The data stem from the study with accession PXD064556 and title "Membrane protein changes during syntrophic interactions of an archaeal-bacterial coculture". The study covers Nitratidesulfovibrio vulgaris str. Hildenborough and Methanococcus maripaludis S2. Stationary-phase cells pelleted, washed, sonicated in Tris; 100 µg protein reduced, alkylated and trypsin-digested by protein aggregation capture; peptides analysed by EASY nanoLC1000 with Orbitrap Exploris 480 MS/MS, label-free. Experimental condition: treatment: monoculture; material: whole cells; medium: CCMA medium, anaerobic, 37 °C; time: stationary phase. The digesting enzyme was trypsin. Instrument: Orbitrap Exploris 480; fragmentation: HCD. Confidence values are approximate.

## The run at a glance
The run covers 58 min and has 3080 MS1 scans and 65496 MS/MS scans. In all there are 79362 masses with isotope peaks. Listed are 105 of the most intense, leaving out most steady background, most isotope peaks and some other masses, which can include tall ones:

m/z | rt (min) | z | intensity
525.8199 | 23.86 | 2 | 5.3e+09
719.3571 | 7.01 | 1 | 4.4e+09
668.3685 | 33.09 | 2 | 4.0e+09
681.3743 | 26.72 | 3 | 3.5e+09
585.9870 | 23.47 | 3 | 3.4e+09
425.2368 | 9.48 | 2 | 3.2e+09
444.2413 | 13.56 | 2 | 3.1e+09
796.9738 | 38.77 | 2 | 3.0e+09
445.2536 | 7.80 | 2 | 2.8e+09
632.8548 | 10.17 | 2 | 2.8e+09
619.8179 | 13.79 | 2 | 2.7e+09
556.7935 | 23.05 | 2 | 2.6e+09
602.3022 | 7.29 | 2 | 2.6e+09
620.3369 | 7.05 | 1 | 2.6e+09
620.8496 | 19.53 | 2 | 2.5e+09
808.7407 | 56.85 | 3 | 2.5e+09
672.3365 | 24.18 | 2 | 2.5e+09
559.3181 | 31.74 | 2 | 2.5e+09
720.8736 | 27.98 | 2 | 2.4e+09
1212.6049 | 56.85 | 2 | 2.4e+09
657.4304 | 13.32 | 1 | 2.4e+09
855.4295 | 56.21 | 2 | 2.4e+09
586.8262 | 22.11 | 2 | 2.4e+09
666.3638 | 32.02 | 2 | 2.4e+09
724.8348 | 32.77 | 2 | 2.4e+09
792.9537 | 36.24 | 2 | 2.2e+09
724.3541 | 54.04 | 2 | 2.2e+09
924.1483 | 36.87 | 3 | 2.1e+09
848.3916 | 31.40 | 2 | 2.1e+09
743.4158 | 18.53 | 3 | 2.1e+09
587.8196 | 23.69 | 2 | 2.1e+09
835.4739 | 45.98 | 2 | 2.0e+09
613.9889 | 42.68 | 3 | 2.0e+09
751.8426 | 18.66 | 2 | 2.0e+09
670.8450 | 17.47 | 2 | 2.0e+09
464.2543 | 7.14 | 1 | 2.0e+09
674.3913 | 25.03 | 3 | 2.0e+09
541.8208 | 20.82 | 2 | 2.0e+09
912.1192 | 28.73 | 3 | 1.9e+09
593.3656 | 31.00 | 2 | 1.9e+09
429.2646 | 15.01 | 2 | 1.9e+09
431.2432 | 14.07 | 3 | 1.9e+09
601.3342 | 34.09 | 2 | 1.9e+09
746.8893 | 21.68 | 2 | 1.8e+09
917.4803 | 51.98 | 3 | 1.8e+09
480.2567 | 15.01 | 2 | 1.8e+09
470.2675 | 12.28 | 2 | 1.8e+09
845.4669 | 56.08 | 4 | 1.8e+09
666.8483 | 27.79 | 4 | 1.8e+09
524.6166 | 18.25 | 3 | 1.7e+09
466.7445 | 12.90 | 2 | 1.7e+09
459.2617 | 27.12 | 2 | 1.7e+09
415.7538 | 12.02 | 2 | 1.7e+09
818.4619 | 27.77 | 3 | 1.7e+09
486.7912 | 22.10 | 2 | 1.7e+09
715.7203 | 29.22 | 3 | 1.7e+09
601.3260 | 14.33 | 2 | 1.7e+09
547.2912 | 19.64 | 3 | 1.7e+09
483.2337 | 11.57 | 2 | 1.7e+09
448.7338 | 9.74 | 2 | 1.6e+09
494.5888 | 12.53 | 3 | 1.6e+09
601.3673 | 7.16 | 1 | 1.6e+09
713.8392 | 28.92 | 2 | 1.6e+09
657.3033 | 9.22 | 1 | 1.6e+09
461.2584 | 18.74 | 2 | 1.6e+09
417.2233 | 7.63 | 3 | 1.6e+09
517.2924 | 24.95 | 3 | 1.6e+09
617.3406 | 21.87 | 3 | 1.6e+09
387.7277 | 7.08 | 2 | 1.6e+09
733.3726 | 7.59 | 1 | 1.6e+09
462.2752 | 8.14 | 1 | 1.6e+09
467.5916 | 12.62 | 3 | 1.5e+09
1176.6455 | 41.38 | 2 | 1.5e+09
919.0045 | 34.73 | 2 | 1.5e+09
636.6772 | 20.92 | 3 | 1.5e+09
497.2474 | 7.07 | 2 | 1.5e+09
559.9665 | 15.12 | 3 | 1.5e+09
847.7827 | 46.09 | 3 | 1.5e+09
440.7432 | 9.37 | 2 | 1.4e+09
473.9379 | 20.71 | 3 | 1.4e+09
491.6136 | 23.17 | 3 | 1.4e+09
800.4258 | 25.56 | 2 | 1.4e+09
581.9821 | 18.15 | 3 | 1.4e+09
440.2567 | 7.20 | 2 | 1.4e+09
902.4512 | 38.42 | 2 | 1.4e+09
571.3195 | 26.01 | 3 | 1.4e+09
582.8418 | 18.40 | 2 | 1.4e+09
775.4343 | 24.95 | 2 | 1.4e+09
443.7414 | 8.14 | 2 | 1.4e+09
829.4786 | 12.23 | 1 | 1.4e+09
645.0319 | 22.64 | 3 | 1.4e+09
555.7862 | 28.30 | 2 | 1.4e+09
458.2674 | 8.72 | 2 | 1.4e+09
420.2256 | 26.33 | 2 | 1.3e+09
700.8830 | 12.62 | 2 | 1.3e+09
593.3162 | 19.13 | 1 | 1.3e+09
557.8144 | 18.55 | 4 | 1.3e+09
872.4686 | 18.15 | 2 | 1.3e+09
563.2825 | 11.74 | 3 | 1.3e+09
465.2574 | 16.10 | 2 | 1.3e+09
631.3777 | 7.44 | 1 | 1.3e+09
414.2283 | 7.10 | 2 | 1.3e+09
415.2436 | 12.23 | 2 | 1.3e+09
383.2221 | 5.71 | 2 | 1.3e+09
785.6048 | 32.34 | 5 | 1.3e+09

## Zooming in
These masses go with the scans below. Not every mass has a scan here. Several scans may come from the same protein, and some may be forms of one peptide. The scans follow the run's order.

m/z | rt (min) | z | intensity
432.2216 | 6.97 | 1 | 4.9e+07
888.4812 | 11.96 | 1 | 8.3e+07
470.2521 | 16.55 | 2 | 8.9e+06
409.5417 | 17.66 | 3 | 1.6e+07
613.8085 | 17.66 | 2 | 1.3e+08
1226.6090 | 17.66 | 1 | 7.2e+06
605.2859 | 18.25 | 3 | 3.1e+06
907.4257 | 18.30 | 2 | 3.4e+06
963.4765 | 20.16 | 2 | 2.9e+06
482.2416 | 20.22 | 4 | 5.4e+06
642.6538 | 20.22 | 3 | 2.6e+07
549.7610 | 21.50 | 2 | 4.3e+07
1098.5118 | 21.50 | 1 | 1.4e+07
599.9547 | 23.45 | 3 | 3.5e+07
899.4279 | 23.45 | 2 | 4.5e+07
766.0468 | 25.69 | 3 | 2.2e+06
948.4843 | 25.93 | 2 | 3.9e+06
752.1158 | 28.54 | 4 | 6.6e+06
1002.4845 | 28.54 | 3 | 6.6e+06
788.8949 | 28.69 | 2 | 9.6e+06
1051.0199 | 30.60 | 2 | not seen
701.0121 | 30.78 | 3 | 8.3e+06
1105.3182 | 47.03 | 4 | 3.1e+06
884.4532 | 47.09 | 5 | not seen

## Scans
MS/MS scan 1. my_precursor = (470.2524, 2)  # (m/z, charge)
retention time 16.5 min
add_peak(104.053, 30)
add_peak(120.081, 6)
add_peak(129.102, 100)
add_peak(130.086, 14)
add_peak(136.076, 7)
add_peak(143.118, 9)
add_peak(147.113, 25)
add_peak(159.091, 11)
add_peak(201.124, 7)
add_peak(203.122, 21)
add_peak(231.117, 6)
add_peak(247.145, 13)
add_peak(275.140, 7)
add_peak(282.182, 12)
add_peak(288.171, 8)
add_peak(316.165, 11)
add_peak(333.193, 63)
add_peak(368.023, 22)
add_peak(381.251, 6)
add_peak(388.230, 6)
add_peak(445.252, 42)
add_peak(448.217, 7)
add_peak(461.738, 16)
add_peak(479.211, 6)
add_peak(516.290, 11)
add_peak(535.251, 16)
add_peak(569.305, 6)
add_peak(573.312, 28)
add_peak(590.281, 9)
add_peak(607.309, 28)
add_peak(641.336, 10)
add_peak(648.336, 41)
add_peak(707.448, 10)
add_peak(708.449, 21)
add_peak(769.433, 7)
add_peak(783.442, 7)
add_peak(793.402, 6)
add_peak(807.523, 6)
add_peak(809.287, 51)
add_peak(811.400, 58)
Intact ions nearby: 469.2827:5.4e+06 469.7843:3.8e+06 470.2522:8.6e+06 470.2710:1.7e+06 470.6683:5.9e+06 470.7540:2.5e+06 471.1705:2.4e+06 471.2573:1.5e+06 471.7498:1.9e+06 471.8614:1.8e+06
Possible peptides:
1) KYLSDWK - 99%
Peak assignments: 129.102 y1-H2O; 130.086 y1-NH3; 136.076 imm(Y); 147.113 y1; 159.091 imm(W); 201.124 int(LS); 275.140 b2-NH3; 316.165 y2-NH3; 333.193 y2; 448.217 y3; 461.738 precursor-NH3^2; 479.211 int(YLSD); 535.251 y4; 590.281 b5-NH3; 607.309 b5; 648.336 y5; 811.400 y6

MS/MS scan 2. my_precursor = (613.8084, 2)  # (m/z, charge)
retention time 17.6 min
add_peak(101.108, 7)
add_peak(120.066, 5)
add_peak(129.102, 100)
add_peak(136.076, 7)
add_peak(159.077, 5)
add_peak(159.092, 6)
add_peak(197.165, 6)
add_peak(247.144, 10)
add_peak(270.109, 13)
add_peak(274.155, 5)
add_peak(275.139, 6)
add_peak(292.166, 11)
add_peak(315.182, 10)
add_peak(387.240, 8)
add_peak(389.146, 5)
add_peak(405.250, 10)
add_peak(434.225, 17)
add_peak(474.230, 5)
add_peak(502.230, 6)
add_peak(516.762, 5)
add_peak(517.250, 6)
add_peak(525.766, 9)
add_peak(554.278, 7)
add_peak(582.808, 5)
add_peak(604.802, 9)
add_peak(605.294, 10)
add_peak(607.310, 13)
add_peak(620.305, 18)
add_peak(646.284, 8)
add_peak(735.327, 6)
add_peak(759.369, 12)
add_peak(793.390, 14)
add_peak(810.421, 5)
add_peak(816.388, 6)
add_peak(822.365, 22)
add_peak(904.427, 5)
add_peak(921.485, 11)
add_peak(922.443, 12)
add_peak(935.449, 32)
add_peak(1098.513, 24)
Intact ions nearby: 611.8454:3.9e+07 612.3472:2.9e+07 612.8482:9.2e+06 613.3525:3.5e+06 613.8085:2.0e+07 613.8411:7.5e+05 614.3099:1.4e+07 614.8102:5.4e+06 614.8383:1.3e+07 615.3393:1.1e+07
Compared with scan 1, the neutral mass is about 287.11 Da heavier. Recurring here: scan 1's b5. Moved by the same mass: scan 1's y1 to 434.225 (y4 here), y2 to 620.305 (y5 here), y3 to 735.327 (y6 here), y4 to 822.365 (y7 here), y5 to 935.449 (y8 here).
Possible peptides:
1) KYLSDWKEGT - 99%
Peak assignments: 101.108 a1; 120.066 y1; 136.076 imm(Y); 159.077 y2-H2O; 159.092 imm(W); 274.155 b2-H2O; 275.139 b2-NH3; 292.166 b2; 315.182 int(WK); 387.240 b3-H2O; 389.146 int(SDW); 405.250 b3; 434.225 y4; 502.230 int(LSDW); 516.762 b8-H2O^2; 517.250 b8-NH3^2; 525.766 b8^2; 554.278 b9^2; 604.802 precursor-H2O^2; 605.294 precursor-NH3^2; 607.310 b5; 620.305 y5; 735.327 y6; 793.390 b6; 822.365 y7; 921.485 b7; 935.449 y8; 1098.513 y9

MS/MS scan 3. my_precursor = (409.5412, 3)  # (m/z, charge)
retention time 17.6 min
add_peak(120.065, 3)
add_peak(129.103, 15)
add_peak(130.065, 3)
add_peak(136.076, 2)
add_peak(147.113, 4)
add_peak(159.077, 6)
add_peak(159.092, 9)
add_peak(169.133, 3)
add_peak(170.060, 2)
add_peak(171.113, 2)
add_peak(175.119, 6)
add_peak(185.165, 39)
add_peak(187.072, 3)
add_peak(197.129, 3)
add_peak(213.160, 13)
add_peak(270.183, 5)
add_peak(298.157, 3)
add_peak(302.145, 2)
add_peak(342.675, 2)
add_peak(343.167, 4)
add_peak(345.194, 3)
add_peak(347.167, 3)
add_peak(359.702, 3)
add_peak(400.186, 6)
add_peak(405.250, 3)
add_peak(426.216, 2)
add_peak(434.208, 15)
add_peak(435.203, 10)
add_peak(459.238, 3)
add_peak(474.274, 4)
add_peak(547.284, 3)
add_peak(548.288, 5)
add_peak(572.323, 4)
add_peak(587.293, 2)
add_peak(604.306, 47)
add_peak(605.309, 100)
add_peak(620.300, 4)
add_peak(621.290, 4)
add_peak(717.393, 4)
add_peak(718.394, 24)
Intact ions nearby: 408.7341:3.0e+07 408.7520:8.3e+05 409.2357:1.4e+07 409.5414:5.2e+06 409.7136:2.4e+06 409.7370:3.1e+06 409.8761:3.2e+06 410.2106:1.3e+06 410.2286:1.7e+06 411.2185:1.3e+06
The same neutral mass as scan 2, in a different charge state and at about the same time. Shared peaks include scan 2's b3, y1 and y5.
Possible peptides:
1) KYLSDWKEGT - 90%
Peak assignments: 120.065 y1; 136.076 imm(Y); 159.077 y2-H2O; 159.092 imm(W); 302.145 y5-NH3^2; 405.250 b3; 474.274 b4-H2O; 620.300 y5

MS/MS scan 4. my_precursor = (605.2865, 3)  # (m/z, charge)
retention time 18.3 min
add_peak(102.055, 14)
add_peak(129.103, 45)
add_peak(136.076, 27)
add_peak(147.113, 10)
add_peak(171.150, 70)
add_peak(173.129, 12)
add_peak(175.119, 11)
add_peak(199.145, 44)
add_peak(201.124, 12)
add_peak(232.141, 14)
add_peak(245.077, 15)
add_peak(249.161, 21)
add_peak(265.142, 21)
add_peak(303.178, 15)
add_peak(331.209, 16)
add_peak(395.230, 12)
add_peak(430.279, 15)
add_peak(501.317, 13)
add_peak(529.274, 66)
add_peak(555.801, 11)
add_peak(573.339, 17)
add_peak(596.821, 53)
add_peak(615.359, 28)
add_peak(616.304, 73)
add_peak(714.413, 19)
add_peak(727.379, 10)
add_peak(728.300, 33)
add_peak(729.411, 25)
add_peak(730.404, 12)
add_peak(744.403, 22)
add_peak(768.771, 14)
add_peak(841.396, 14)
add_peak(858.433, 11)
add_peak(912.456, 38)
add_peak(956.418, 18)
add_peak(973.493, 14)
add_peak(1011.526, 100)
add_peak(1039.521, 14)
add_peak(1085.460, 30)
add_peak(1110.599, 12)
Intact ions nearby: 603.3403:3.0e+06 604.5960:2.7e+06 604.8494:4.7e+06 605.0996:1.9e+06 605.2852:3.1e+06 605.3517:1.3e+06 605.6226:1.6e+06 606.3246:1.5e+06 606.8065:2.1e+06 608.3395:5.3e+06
Possible peptides:
1) LHSM(+15.99)GADIDELSPEQR - 99%
Peak assignments: 102.055 imm(E); 175.119 y1; 265.142 y4^2; 303.178 y2; 529.274 y4; 616.304 y5; 728.300 b7; 841.396 b8; 858.433 y7; 956.418 b9; 1085.460 b10

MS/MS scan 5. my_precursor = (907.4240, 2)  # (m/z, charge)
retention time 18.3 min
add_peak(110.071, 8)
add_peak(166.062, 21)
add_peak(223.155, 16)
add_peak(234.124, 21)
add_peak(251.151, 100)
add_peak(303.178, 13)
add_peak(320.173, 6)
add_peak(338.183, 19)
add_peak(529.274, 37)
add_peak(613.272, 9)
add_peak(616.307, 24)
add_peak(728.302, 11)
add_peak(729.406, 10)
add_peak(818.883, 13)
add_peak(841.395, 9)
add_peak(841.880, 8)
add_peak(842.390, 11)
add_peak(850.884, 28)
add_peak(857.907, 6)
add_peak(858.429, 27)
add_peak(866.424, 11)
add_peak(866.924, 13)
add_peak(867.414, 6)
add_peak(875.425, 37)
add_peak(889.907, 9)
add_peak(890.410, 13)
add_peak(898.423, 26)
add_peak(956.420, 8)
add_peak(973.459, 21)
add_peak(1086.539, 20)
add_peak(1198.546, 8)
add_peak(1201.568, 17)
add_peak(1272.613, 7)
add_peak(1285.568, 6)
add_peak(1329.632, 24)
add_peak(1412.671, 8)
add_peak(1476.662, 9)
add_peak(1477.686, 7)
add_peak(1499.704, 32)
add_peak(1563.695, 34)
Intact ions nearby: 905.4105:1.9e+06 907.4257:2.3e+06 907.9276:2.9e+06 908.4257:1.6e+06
The same neutral mass as scan 4, in a different charge state and at about the same time. Recurring here: scan 4's b7, b8, b9, y2, y4, y5 and y7.
Possible peptides:
1) LHSM(+15.99)GADIDELSPEQR - 99%
Peak assignments: 110.071 imm(H); 223.155 a2; 251.151 b2; 303.178 y2; 320.173 b3-H2O; 338.183 b3; 529.274 y4; 613.272 b6; 616.307 y5; 728.302 b7; 818.883 y15-CH4SO^2; 841.395 b8; 841.880 y15-H2O^2; 850.884 y15^2; 858.429 y7; 875.425 precursor-CH4SO^2; 898.423 precursor-H2O^2; 956.420 b9; 973.459 y8; 1086.539 y9; 1198.546 b11; 1201.568 y10; 1272.613 y11; 1285.568 b12; 1329.632 y12; 1412.671 y13-CH4SO; 1476.662 y13; 1499.704 y14-CH4SO; 1563.695 y14

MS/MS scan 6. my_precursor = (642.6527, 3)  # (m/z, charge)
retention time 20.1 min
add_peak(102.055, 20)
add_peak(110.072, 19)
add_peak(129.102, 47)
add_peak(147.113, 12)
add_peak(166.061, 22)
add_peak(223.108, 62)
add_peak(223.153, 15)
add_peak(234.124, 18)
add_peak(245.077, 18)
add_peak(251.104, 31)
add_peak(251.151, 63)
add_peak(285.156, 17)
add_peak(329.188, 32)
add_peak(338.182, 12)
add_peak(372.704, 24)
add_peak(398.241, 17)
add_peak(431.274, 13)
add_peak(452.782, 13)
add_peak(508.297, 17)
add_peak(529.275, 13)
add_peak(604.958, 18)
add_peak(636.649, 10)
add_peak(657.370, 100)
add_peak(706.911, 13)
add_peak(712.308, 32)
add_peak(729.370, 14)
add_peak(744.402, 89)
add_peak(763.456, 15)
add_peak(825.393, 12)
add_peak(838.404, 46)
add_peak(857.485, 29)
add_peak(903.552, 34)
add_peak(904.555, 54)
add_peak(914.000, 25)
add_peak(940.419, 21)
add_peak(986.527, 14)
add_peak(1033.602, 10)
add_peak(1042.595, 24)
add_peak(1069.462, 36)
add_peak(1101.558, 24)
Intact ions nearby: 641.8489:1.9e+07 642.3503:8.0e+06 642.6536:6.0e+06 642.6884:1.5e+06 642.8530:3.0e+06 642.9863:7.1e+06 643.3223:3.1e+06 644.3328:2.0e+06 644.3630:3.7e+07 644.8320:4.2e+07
Possible peptides:
1) LHSMGADIDELSPEQRK - 99%
Peak assignments: 102.055 imm(E); 110.072 imm(H); 129.102 y1-H2O; 147.113 y1; 223.153 a2; 245.077 int(DE); 251.151 b2; 329.188 y5^2; 338.182 b3; 372.704 y6^2; 431.274 y3; 604.958 y16^3; 636.649 precursor-H2O^3; 657.370 y5; 712.308 b7; 729.370 y13^2; 744.402 y6; 825.393 b8; 838.404 y15^2; 857.485 y7; 940.419 b9; 986.527 y8; 1069.462 b10; 1101.558 y9

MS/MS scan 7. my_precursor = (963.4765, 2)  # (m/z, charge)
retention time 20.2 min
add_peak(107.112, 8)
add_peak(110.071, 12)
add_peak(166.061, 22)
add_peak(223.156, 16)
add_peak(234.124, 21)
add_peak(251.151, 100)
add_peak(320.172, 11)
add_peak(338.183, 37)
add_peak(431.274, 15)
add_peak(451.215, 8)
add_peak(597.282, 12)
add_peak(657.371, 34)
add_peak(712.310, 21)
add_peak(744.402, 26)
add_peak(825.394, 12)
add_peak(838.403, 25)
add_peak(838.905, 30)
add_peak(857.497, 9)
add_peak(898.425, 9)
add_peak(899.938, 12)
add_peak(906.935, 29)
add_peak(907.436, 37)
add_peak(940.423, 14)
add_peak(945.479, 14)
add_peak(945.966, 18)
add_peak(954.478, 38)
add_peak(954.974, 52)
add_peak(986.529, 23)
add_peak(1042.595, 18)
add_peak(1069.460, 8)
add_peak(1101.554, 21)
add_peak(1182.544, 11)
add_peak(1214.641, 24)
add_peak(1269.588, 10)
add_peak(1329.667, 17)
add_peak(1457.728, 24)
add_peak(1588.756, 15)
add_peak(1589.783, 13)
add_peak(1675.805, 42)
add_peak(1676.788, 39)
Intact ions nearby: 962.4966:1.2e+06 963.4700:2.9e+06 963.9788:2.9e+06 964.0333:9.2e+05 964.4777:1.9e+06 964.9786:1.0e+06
Same neutral mass as scan 6, in a different charge state and at about the same time. Recurring here: scan 6's b9, b10, y3, y5, y6, y8, y9 and y15^2.
Possible peptides:
1) LHSMGADIDELSPEQRK - 99%
Peak assignments: 110.071 imm(H); 223.156 a2; 251.151 b2; 320.172 b3-H2O; 338.183 b3; 431.274 y3; 451.215 b4-H2O; 597.282 b6; 657.371 y5; 712.310 b7; 744.402 y6; 825.394 b8; 838.403 y15^2; 838.905 y15^2 isotope; 898.425 y16-NH3^2; 906.935 y16^2; 907.436 y16^2 isotope; 940.423 b9; 954.478 precursor-H2O^2; 954.974 precursor-H2O^2 isotope; 986.529 y8; 1069.460 b10; 1101.554 y9; 1182.544 b11; 1214.641 y10; 1269.588 b12; 1329.667 y11; 1457.728 y13; 1588.756 y14; 1675.805 y15

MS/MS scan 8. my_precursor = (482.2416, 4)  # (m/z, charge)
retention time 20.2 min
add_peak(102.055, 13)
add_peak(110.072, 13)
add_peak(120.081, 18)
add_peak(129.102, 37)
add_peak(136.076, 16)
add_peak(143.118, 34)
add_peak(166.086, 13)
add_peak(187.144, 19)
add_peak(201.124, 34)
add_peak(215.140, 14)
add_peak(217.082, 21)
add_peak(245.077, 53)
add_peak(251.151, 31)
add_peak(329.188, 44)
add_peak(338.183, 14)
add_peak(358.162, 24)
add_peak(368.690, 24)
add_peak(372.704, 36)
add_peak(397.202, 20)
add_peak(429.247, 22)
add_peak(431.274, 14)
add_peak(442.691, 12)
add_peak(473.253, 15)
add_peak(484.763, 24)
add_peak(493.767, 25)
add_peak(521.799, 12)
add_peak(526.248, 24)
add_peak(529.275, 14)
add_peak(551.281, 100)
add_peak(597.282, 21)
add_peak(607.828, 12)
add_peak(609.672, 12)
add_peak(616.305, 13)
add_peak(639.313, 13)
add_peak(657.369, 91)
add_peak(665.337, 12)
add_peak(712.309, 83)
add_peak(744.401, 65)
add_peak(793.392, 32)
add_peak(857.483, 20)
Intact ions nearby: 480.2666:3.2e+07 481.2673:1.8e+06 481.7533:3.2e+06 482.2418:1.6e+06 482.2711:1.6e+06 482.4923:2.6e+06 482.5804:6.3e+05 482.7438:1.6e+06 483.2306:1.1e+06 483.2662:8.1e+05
Same neutral mass as scan 6, in a different charge state and at about the same time. The peaks in common include scan 6's b3, b7, y3, y5, y5^2, y6, y6^2 and y7.
Possible peptides:
1) LHSMGADIDELSPEQRK - 99%
Peak assignments: 102.055 imm(E); 110.072 imm(H); 129.102 y1-H2O; 201.124 int(LS); 217.082 int(DE-CO); 245.077 int(DE); 251.151 b2; 329.188 y5^2; 338.183 b3; 358.162 int(IDE); 372.704 y6^2; 429.247 y7^2; 431.274 y3; 484.763 y8-H2O^2; 493.767 y8^2; 526.248 b5; 551.281 y9^2; 597.282 b6; 607.828 y10^2; 657.369 y5; 665.337 y11^2; 712.309 b7; 744.401 y6; 857.483 y7

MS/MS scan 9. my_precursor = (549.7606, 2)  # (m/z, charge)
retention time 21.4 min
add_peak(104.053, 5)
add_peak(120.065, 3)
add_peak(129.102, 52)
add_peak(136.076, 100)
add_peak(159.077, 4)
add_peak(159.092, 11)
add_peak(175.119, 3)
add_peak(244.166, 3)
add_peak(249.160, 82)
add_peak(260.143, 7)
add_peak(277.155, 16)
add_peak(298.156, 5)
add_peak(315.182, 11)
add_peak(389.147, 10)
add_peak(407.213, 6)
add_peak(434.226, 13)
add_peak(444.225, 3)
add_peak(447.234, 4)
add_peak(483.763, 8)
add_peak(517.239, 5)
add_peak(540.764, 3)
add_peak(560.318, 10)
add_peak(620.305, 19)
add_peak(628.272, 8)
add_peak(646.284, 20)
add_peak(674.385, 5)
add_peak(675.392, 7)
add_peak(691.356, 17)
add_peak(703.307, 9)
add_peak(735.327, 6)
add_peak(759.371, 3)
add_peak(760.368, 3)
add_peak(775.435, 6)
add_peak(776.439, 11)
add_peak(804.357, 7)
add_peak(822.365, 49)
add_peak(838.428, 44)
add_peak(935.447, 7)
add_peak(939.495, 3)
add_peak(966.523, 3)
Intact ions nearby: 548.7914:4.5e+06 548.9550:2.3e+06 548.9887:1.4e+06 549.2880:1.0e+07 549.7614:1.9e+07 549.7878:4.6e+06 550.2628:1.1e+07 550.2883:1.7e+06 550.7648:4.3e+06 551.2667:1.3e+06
Compared with scan 3, the neutral mass is about 128.10 Da lighter. Shared peaks include scan 3's y1 and y5. Shifted by that mass: that scan's b3 to 277.155 (b2 here).
Possible peptides:
1) YLSDWKEGT - 99%
Peak assignments: 120.065 y1; 136.076 imm(Y); 159.077 y2-H2O; 159.092 imm(W); 249.160 a2; 277.155 b2; 315.182 int(WK); 389.147 int(SDW); 434.226 y4; 444.225 int(WKE); 517.239 int(SDWK); 620.305 y5; 735.327 y6; 804.357 y7-H2O; 822.365 y7; 935.447 y8
Probably co-isolated: MKFMLNTGR/2 at m/z 549.29, with 175.119 y1; 260.143 b2; 407.213 b3; 447.234 y4; 560.318 y5; 691.356 y6; 838.428 y7; 966.523 y8

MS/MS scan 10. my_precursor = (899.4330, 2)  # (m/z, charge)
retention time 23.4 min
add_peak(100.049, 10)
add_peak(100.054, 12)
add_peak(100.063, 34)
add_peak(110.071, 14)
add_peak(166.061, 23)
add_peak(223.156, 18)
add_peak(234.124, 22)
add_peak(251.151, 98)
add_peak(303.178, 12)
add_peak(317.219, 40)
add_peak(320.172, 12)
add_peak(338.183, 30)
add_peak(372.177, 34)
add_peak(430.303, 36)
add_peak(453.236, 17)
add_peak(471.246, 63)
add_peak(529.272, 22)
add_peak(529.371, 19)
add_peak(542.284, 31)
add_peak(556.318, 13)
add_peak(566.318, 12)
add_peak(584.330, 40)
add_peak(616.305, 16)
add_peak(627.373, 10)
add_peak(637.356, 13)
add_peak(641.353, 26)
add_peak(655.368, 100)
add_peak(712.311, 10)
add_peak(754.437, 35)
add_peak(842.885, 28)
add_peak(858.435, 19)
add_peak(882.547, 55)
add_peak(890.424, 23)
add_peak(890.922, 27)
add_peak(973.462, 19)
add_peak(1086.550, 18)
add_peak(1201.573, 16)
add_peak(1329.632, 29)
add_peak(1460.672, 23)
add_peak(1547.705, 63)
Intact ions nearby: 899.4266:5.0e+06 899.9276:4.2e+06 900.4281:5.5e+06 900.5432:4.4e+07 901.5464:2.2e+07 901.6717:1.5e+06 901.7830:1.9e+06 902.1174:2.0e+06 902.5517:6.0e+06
Against scan 5, this peptide measures about 15.98 Da lighter. Shared peaks include scan 5's y2, y4, y5, y7, y8, y9, y10 and y12. Shifted by that mass, divided by the ion's charge: that scan's b7 to 712.311, y13 to 1460.672, y14 to 1547.705, y15^2 to 842.885.
Possible peptides:
1) LHSMGADIDELSPEQR - 99%
Peak assignments: 110.071 imm(H); 223.156 a2; 251.151 b2; 303.178 y2; 320.172 b3-H2O; 338.183 b3; 471.246 int(IDEL); 529.272 y4; 616.305 y5; 712.311 b7; 842.885 y15^2; 858.435 y7; 890.424 precursor-H2O^2; 890.922 precursor-NH3^2; 973.462 y8; 1086.550 y9; 1201.573 y10; 1329.632 y12; 1460.672 y13; 1547.705 y14

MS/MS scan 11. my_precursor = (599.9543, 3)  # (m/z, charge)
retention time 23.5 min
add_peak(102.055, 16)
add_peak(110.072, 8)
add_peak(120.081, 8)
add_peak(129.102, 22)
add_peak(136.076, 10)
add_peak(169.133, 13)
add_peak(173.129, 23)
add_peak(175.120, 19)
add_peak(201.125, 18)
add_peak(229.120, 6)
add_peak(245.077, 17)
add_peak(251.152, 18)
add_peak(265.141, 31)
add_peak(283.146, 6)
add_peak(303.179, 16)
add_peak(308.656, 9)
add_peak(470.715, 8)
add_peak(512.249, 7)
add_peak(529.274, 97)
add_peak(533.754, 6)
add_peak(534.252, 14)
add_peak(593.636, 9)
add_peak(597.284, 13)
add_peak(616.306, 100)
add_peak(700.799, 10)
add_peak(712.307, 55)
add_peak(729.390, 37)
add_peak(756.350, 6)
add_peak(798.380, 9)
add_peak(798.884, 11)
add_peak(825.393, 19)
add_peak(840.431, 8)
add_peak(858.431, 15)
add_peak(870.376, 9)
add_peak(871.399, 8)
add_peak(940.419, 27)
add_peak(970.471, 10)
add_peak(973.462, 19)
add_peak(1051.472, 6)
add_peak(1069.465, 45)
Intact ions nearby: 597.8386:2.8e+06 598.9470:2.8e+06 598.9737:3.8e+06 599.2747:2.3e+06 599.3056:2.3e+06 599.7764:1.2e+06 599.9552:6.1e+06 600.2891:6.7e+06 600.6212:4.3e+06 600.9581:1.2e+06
Same neutral mass as scan 10, at another charge and at about the same time. Recurring here: scan 10's b2, b7, y2, y4, y5, y7 and y8.
Possible peptides:
1) LHSMGADIDELSPEQR - 99%
Peak assignments: 102.055 imm(E); 110.072 imm(H); 173.129 int(LS-CO); 175.120 y1; 201.125 int(LS); 229.120 int(DI); 245.077 int(DE); 251.152 b2; 265.141 y4^2; 303.179 y2; 308.656 y5^2; 470.715 b9^2; 512.249 y4-NH3; 529.274 y4; 597.284 b6; 616.306 y5; 712.307 b7; 729.390 y6; 825.393 b8; 840.431 y7-H2O; 858.431 y7; 940.419 b9; 973.462 y8; 1069.465 b10

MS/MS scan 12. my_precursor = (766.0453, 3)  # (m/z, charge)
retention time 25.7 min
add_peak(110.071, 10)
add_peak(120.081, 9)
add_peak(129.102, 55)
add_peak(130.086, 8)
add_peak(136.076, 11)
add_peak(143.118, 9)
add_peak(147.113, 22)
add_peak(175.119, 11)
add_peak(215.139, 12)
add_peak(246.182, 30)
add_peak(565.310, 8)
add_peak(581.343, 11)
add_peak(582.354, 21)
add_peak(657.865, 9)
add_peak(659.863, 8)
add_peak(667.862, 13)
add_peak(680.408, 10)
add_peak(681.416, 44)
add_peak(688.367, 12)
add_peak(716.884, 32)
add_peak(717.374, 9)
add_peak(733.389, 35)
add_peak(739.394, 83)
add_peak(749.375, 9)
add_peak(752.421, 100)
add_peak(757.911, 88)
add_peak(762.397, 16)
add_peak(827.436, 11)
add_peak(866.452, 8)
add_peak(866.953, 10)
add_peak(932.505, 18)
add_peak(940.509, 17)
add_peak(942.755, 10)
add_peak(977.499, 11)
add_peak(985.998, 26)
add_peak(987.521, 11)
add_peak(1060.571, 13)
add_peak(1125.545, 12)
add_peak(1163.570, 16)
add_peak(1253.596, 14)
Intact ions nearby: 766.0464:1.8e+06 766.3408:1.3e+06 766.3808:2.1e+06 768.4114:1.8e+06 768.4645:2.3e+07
Possible peptides: unassigned

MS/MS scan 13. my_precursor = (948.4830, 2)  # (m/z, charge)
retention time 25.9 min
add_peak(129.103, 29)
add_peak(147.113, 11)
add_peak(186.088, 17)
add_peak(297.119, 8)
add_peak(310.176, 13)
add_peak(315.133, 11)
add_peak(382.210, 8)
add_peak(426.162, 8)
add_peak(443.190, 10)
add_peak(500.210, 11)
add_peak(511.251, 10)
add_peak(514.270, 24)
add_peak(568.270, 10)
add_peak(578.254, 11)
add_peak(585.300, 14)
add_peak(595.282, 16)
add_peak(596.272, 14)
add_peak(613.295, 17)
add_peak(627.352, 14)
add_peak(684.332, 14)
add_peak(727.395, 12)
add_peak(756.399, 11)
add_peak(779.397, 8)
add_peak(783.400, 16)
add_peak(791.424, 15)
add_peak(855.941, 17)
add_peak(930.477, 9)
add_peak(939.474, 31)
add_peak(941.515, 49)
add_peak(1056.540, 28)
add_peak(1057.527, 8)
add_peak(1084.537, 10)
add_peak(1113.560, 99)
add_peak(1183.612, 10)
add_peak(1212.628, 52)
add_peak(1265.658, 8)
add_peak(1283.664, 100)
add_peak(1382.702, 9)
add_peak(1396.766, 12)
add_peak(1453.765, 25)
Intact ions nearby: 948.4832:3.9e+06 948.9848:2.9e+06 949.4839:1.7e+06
Possible peptides:
1) GQEGAGIAVGNGKEIGFYK via the M+1 peak - 90%
Peak assignments: 129.103 y1-H2O; 147.113 y1; 186.088 b2; 297.119 b3-H2O; 310.176 y2; 315.133 b3; 426.162 b5-NH3; 443.190 b5; 500.210 b6; 514.270 y4; 585.300 a7; 595.282 b7-H2O; 596.272 b7-NH3; 613.295 b7; 627.352 y5; 684.332 b8; 756.399 y6; 783.400 b9; 939.474 precursor-NH3^2; 941.515 y8; 1265.658 y12-NH3

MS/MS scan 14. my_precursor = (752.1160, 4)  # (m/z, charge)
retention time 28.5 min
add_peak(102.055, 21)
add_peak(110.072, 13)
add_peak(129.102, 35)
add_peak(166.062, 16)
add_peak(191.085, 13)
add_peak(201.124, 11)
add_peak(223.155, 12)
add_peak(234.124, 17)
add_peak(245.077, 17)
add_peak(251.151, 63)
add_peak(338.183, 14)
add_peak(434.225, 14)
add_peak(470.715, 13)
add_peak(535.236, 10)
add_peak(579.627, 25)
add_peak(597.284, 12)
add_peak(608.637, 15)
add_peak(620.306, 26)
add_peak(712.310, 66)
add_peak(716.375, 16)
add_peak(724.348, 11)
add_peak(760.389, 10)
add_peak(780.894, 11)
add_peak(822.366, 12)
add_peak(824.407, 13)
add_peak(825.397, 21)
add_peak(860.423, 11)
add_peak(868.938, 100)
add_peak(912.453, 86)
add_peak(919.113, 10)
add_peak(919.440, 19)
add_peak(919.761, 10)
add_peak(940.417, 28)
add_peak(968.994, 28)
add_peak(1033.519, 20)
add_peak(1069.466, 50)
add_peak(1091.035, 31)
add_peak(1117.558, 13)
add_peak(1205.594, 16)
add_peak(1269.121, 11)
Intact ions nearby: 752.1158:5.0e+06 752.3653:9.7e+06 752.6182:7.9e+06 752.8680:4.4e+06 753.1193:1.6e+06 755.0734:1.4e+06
Against scan 7, this peptide measures about 1079.50 Da heavier. The peaks in common include that scan's b2, b3, b6, b7, b8, b9 and b10.
Possible peptides:
1) LHSMGADIDELSPEQRKYLSDWKEGT - 99%
Peak assignments: 102.055 y1-H2O; 110.072 imm(H); 201.124 int(LS); 223.155 a2; 245.077 int(DE); 251.151 b2; 338.183 b3; 434.225 y4; 470.715 b9^2; 535.236 b10^2; 579.627 y14^3; 597.284 b6; 608.637 y15^3; 620.306 y5; 712.310 b7; 822.366 y7; 825.397 b8; 860.423 y14-NH3^2; 868.938 y14^2; 912.453 y15^2; 919.113 y24^3; 919.440 y24^3 isotope; 940.417 b9; 968.994 y16^2; 1033.519 y17^2; 1069.466 b10; 1091.035 y18^2; 1269.121 y22^2

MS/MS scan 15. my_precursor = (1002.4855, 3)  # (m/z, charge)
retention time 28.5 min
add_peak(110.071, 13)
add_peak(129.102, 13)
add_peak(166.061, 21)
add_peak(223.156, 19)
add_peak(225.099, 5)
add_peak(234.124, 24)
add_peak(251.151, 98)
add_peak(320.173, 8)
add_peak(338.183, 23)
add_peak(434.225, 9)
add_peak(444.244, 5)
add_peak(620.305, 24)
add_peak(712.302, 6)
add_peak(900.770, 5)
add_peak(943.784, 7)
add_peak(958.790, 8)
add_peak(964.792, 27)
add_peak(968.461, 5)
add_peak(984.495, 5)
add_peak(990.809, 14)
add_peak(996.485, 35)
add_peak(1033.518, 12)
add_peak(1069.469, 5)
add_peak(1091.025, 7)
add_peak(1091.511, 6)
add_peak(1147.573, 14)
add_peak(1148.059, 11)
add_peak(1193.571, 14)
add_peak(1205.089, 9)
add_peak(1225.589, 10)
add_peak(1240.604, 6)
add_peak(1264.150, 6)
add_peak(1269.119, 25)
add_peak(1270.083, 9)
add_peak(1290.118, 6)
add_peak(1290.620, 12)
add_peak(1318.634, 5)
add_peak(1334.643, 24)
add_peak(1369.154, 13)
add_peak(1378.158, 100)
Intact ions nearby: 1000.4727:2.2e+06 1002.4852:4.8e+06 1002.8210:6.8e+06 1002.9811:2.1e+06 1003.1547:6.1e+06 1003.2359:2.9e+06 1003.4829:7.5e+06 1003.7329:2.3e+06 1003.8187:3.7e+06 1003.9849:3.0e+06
The same neutral mass as scan 14, in a different charge state and at about the same time. The peaks in common include that scan's b3, b7, b10, y4, y5, y17^2, y18^2 and y22^2.
Possible peptides:
1) LHSMGADIDELSPEQRKYLSDWKEGT - 90%
Peak assignments: 110.071 imm(H); 223.156 a2; 225.099 int(HS); 251.151 b2; 320.173 b3-H2O; 338.183 b3; 434.225 y4; 620.305 y5; 712.302 b7; 964.792 y25^3; 996.485 precursor-H2O^3; 1033.518 y17^2; 1069.469 b10; 1091.025 y18^2; 1147.573 y19^2; 1193.571 b21^2; 1205.089 y20^2; 1240.604 y21^2; 1269.119 y22^2; 1334.643 y23^2; 1369.154 y24-H2O^2; 1378.158 y24^2

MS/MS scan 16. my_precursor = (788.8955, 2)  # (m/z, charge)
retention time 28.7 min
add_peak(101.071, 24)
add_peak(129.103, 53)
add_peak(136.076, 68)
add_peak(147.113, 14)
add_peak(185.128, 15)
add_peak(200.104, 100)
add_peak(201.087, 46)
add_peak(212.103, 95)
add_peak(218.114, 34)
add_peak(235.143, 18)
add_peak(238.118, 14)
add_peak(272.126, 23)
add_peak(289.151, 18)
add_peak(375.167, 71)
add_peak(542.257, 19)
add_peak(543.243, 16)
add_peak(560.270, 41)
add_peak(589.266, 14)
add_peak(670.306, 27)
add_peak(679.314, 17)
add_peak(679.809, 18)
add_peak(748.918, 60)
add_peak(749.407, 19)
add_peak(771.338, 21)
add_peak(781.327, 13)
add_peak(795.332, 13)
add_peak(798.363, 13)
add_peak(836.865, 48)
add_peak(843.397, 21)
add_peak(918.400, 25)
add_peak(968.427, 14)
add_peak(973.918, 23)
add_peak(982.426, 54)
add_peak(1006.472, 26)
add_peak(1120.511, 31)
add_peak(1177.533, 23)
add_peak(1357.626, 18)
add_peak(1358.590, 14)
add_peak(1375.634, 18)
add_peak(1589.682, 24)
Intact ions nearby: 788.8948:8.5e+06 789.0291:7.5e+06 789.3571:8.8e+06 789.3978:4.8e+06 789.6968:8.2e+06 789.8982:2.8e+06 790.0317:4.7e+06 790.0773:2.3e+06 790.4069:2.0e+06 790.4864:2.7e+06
Possible peptides: no peptide assigned

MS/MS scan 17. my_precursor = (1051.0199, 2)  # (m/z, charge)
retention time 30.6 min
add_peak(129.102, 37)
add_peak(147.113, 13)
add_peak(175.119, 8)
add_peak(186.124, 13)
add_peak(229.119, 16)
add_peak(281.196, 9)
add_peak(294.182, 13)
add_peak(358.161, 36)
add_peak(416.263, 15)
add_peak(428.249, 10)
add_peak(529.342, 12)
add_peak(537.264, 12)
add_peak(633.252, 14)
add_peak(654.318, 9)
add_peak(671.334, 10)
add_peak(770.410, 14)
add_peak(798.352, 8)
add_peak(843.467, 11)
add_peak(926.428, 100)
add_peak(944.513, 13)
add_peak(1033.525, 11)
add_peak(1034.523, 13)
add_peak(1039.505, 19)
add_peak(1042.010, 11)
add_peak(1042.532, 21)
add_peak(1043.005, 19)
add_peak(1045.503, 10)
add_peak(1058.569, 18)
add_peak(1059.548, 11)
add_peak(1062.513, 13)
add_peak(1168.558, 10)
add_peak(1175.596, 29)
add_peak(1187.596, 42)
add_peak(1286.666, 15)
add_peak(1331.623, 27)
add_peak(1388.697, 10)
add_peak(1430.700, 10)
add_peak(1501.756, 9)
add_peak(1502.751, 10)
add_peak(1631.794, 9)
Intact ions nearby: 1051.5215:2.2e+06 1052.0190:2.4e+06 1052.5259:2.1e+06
Possible peptides:
1) GKLENEVYEIPYEQDFK - 99%
Peak assignments: 129.102 y1-H2O; 147.113 y1; 186.124 b2; 229.119 int(EV); 281.196 b3-H2O; 294.182 y2; 428.249 b4; 537.264 y4; 633.252 int(PYEQD); 654.318 b6-NH3; 671.334 b6; 770.410 b7; 926.428 y7; 1034.523 a9; 1039.505 y8; 1042.010 precursor-H2O^2; 1045.503 b9-NH3; 1062.513 b9; 1168.558 y9; 1175.596 b10; 1331.623 y10; 1430.700 y11

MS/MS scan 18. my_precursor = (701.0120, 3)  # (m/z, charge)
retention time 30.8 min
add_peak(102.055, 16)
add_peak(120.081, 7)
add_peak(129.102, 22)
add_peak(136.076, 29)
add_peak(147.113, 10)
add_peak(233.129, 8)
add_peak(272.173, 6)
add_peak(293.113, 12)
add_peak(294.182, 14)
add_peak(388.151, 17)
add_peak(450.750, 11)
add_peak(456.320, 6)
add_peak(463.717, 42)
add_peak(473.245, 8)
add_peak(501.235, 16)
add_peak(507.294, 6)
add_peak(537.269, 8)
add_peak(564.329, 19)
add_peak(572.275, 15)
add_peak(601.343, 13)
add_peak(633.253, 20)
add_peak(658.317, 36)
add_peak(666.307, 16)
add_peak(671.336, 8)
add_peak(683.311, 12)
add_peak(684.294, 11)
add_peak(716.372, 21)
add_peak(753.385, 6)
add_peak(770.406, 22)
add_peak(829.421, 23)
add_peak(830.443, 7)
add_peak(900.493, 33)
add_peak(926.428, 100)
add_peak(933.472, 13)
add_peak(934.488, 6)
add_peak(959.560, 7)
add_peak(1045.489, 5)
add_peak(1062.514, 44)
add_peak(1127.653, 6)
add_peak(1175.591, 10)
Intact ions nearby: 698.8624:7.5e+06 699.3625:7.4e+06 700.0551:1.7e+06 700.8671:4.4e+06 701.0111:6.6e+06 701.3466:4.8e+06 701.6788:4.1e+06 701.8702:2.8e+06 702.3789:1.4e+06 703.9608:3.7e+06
Same neutral mass as scan 17, in a different charge state and at about the same time. Recurring here: that scan's b6, b7, b9, b10, y1, y2, y4 and y7.
Possible peptides:
1) GKLENEVYEIPYEQDFK - 99%
Peak assignments: 102.055 imm(E); 120.081 imm(F); 129.102 y1-H2O; 136.076 imm(Y); 147.113 y1; 293.113 int(YE); 294.182 y2; 463.717 y7^2; 537.269 y4; 633.253 int(PYEQD); 666.307 y5; 671.336 b6; 753.385 b7-NH3; 770.406 b7; 926.428 y7; 933.472 b8; 1045.489 b9-NH3; 1062.514 b9; 1175.591 b10

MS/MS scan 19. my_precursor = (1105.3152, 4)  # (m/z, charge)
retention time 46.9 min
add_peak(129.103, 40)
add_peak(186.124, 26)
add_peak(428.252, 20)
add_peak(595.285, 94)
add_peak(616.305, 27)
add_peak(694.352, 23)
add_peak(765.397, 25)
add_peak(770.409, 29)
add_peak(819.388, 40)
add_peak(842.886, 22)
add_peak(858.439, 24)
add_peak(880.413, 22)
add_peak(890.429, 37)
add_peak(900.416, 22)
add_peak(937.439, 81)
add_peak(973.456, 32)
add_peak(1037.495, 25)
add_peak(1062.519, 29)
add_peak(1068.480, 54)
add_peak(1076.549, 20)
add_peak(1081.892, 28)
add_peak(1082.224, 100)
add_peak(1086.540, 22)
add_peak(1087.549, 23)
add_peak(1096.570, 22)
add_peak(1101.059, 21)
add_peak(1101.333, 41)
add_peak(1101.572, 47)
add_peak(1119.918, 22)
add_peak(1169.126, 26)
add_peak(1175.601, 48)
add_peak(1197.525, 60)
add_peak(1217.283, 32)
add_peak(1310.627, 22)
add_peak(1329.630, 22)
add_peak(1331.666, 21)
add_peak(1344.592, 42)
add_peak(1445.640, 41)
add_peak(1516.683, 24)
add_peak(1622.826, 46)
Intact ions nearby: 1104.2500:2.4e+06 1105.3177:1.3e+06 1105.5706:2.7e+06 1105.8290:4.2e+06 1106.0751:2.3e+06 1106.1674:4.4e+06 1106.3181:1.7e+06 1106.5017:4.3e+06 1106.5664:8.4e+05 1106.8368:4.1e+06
Relative to scan 17, the neutral mass is about 2317.21 Da heavier. The peaks in common include that scan's b2, b4, b7, b9 and b10.
Possible peptides:
1) GKLENEVYEIPYEQDFKIALLKLHSMGADIDELSPEQR - 90%
Peak assignments: 186.124 b2; 428.252 b4; 616.305 y5; 770.409 b7; 842.886 y15^2; 858.439 y7; 890.429 y16-H2O^2; 973.456 y8; 1062.519 b9; 1076.549 y19^2; 1081.892 y28^3; 1082.224 y28^3 isotope; 1086.540 y9; 1087.549 y9 isotope; 1101.059 precursor-NH3^4; 1175.601 b10; 1329.630 y12

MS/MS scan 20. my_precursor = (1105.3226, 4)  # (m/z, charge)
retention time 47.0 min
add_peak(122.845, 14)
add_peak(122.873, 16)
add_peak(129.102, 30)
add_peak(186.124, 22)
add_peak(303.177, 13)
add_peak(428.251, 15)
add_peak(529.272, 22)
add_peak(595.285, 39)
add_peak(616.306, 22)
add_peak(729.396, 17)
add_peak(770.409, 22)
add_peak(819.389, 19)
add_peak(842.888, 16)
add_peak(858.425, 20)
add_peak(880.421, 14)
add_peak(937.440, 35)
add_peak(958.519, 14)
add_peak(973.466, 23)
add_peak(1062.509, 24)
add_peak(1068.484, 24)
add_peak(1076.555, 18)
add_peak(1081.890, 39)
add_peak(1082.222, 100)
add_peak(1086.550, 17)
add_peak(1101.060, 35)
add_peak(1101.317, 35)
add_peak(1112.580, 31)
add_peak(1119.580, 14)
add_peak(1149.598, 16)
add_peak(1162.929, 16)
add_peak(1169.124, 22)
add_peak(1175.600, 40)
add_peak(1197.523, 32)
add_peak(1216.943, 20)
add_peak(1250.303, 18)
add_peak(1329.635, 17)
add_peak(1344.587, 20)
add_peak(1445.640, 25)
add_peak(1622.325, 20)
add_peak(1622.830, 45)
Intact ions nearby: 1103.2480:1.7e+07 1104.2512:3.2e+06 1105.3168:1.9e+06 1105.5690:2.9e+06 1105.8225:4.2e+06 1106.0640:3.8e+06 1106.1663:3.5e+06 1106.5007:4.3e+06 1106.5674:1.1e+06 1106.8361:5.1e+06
The same precursor as scan 19 and at about the same time. Shared peaks include that scan's y5, y7, y8, y9, y12, y15^2, y19^2 and y28^3.
Possible peptides:
1) GKLENEVYEIPYEQDFKIALLKLHSMGADIDELSPEQR - 90%
Peak assignments: 186.124 b2; 303.177 y2; 428.251 b4; 529.272 y4; 616.306 y5; 729.396 y6; 770.409 b7; 842.888 y15^2; 858.425 y7; 973.466 y8; 1062.509 b9; 1076.555 y19^2; 1081.890 y28^3; 1082.222 y28^3 isotope; 1086.550 y9; 1101.060 precursor-NH3^4; 1101.317 precursor-NH3^4 isotope; 1119.580 y29^3; 1175.600 b10; 1216.943 y31^3; 1329.635 y12; 1622.325 y28^2; 1622.830 y28^2 isotope

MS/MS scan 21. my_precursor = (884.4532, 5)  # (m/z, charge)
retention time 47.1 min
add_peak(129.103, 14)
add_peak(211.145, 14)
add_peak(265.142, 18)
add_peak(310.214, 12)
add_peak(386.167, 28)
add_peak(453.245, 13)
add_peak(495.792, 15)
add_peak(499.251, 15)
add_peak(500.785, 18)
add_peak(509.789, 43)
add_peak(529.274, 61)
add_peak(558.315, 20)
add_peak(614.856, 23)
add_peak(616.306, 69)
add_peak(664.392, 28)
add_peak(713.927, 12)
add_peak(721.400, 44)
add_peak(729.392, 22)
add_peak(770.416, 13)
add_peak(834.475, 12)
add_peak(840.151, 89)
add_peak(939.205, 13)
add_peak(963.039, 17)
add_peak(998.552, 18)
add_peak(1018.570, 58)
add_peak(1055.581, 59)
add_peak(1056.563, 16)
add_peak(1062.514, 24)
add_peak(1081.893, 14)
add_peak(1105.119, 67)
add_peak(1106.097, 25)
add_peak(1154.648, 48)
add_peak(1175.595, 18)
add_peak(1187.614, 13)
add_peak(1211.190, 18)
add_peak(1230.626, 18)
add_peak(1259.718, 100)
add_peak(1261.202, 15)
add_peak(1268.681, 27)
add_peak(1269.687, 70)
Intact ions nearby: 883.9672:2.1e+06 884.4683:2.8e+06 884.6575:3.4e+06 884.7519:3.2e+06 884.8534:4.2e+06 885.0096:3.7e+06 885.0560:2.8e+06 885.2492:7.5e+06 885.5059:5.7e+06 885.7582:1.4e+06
Same neutral mass as scan 19, at another charge and at about the same time. Recurring here: that scan's b7, b9, b10, y5 and y28^3.
Possible peptides:
1) GKLENEVYEIPYEQDFKIALLKLHSMGADIDELSPEQR - 60%
Peak assignments: 265.142 y4^2; 529.274 y4; 616.306 y5; 729.392 y6; 770.416 b7; 1062.514 b9; 1081.893 y28^3; 1175.595 b10; 1187.614 b31^3; 1230.626 b32^3

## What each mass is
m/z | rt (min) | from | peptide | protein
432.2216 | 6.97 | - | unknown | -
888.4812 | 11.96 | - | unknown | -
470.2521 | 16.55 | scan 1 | KYLSDWK | ahcY
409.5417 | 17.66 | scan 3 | KYLSDWKEGT | ahcY
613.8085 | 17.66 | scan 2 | KYLSDWKEGT | ahcY
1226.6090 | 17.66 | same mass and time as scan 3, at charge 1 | KYLSDWKEGT | ahcY
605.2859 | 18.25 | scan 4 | LHSM(+15.99)GADIDELSPEQR | ahcY
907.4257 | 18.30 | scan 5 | LHSM(+15.99)GADIDELSPEQR | ahcY
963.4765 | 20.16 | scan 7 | LHSMGADIDELSPEQRK | ahcY
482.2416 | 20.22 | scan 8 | LHSMGADIDELSPEQRK | ahcY
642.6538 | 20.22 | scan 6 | LHSMGADIDELSPEQRK | ahcY
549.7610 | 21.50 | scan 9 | YLSDWKEGT | ahcY
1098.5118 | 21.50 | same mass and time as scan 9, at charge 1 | YLSDWKEGT | ahcY
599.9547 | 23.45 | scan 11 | LHSMGADIDELSPEQR | ahcY
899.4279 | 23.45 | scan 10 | LHSMGADIDELSPEQR | ahcY
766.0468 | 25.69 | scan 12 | unknown | -
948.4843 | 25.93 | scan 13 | GQEGAGIAVGNGKEIGFYK via the M+1 peak | purF
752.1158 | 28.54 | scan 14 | LHSMGADIDELSPEQRKYLSDWKEGT | ahcY
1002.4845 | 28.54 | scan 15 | LHSMGADIDELSPEQRKYLSDWKEGT | ahcY
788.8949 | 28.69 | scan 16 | unknown | -
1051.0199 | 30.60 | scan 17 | GKLENEVYEIPYEQDFK | ahcY
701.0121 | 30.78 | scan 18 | GKLENEVYEIPYEQDFK | ahcY
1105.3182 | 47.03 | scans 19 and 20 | GKLENEVYEIPYEQDFKIALLKLHSMGADIDELSPEQR | ahcY
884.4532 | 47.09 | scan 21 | GKLENEVYEIPYEQDFKIALLKLHSMGADIDELSPEQR (uncertain) | ahcY, if the peptide is right

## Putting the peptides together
- Scans 1, 2, 3, 4, 5, 6, 7, 8, 9, 10, 11, 14, 15, 17, 18, 19 and 20: 8 peptides of S-inosyl-L-homocysteine hydrolase (ahcY, Q6LYR8). These scans cover residues 368-415 of its 415 residues. Scan 21 may belong here too.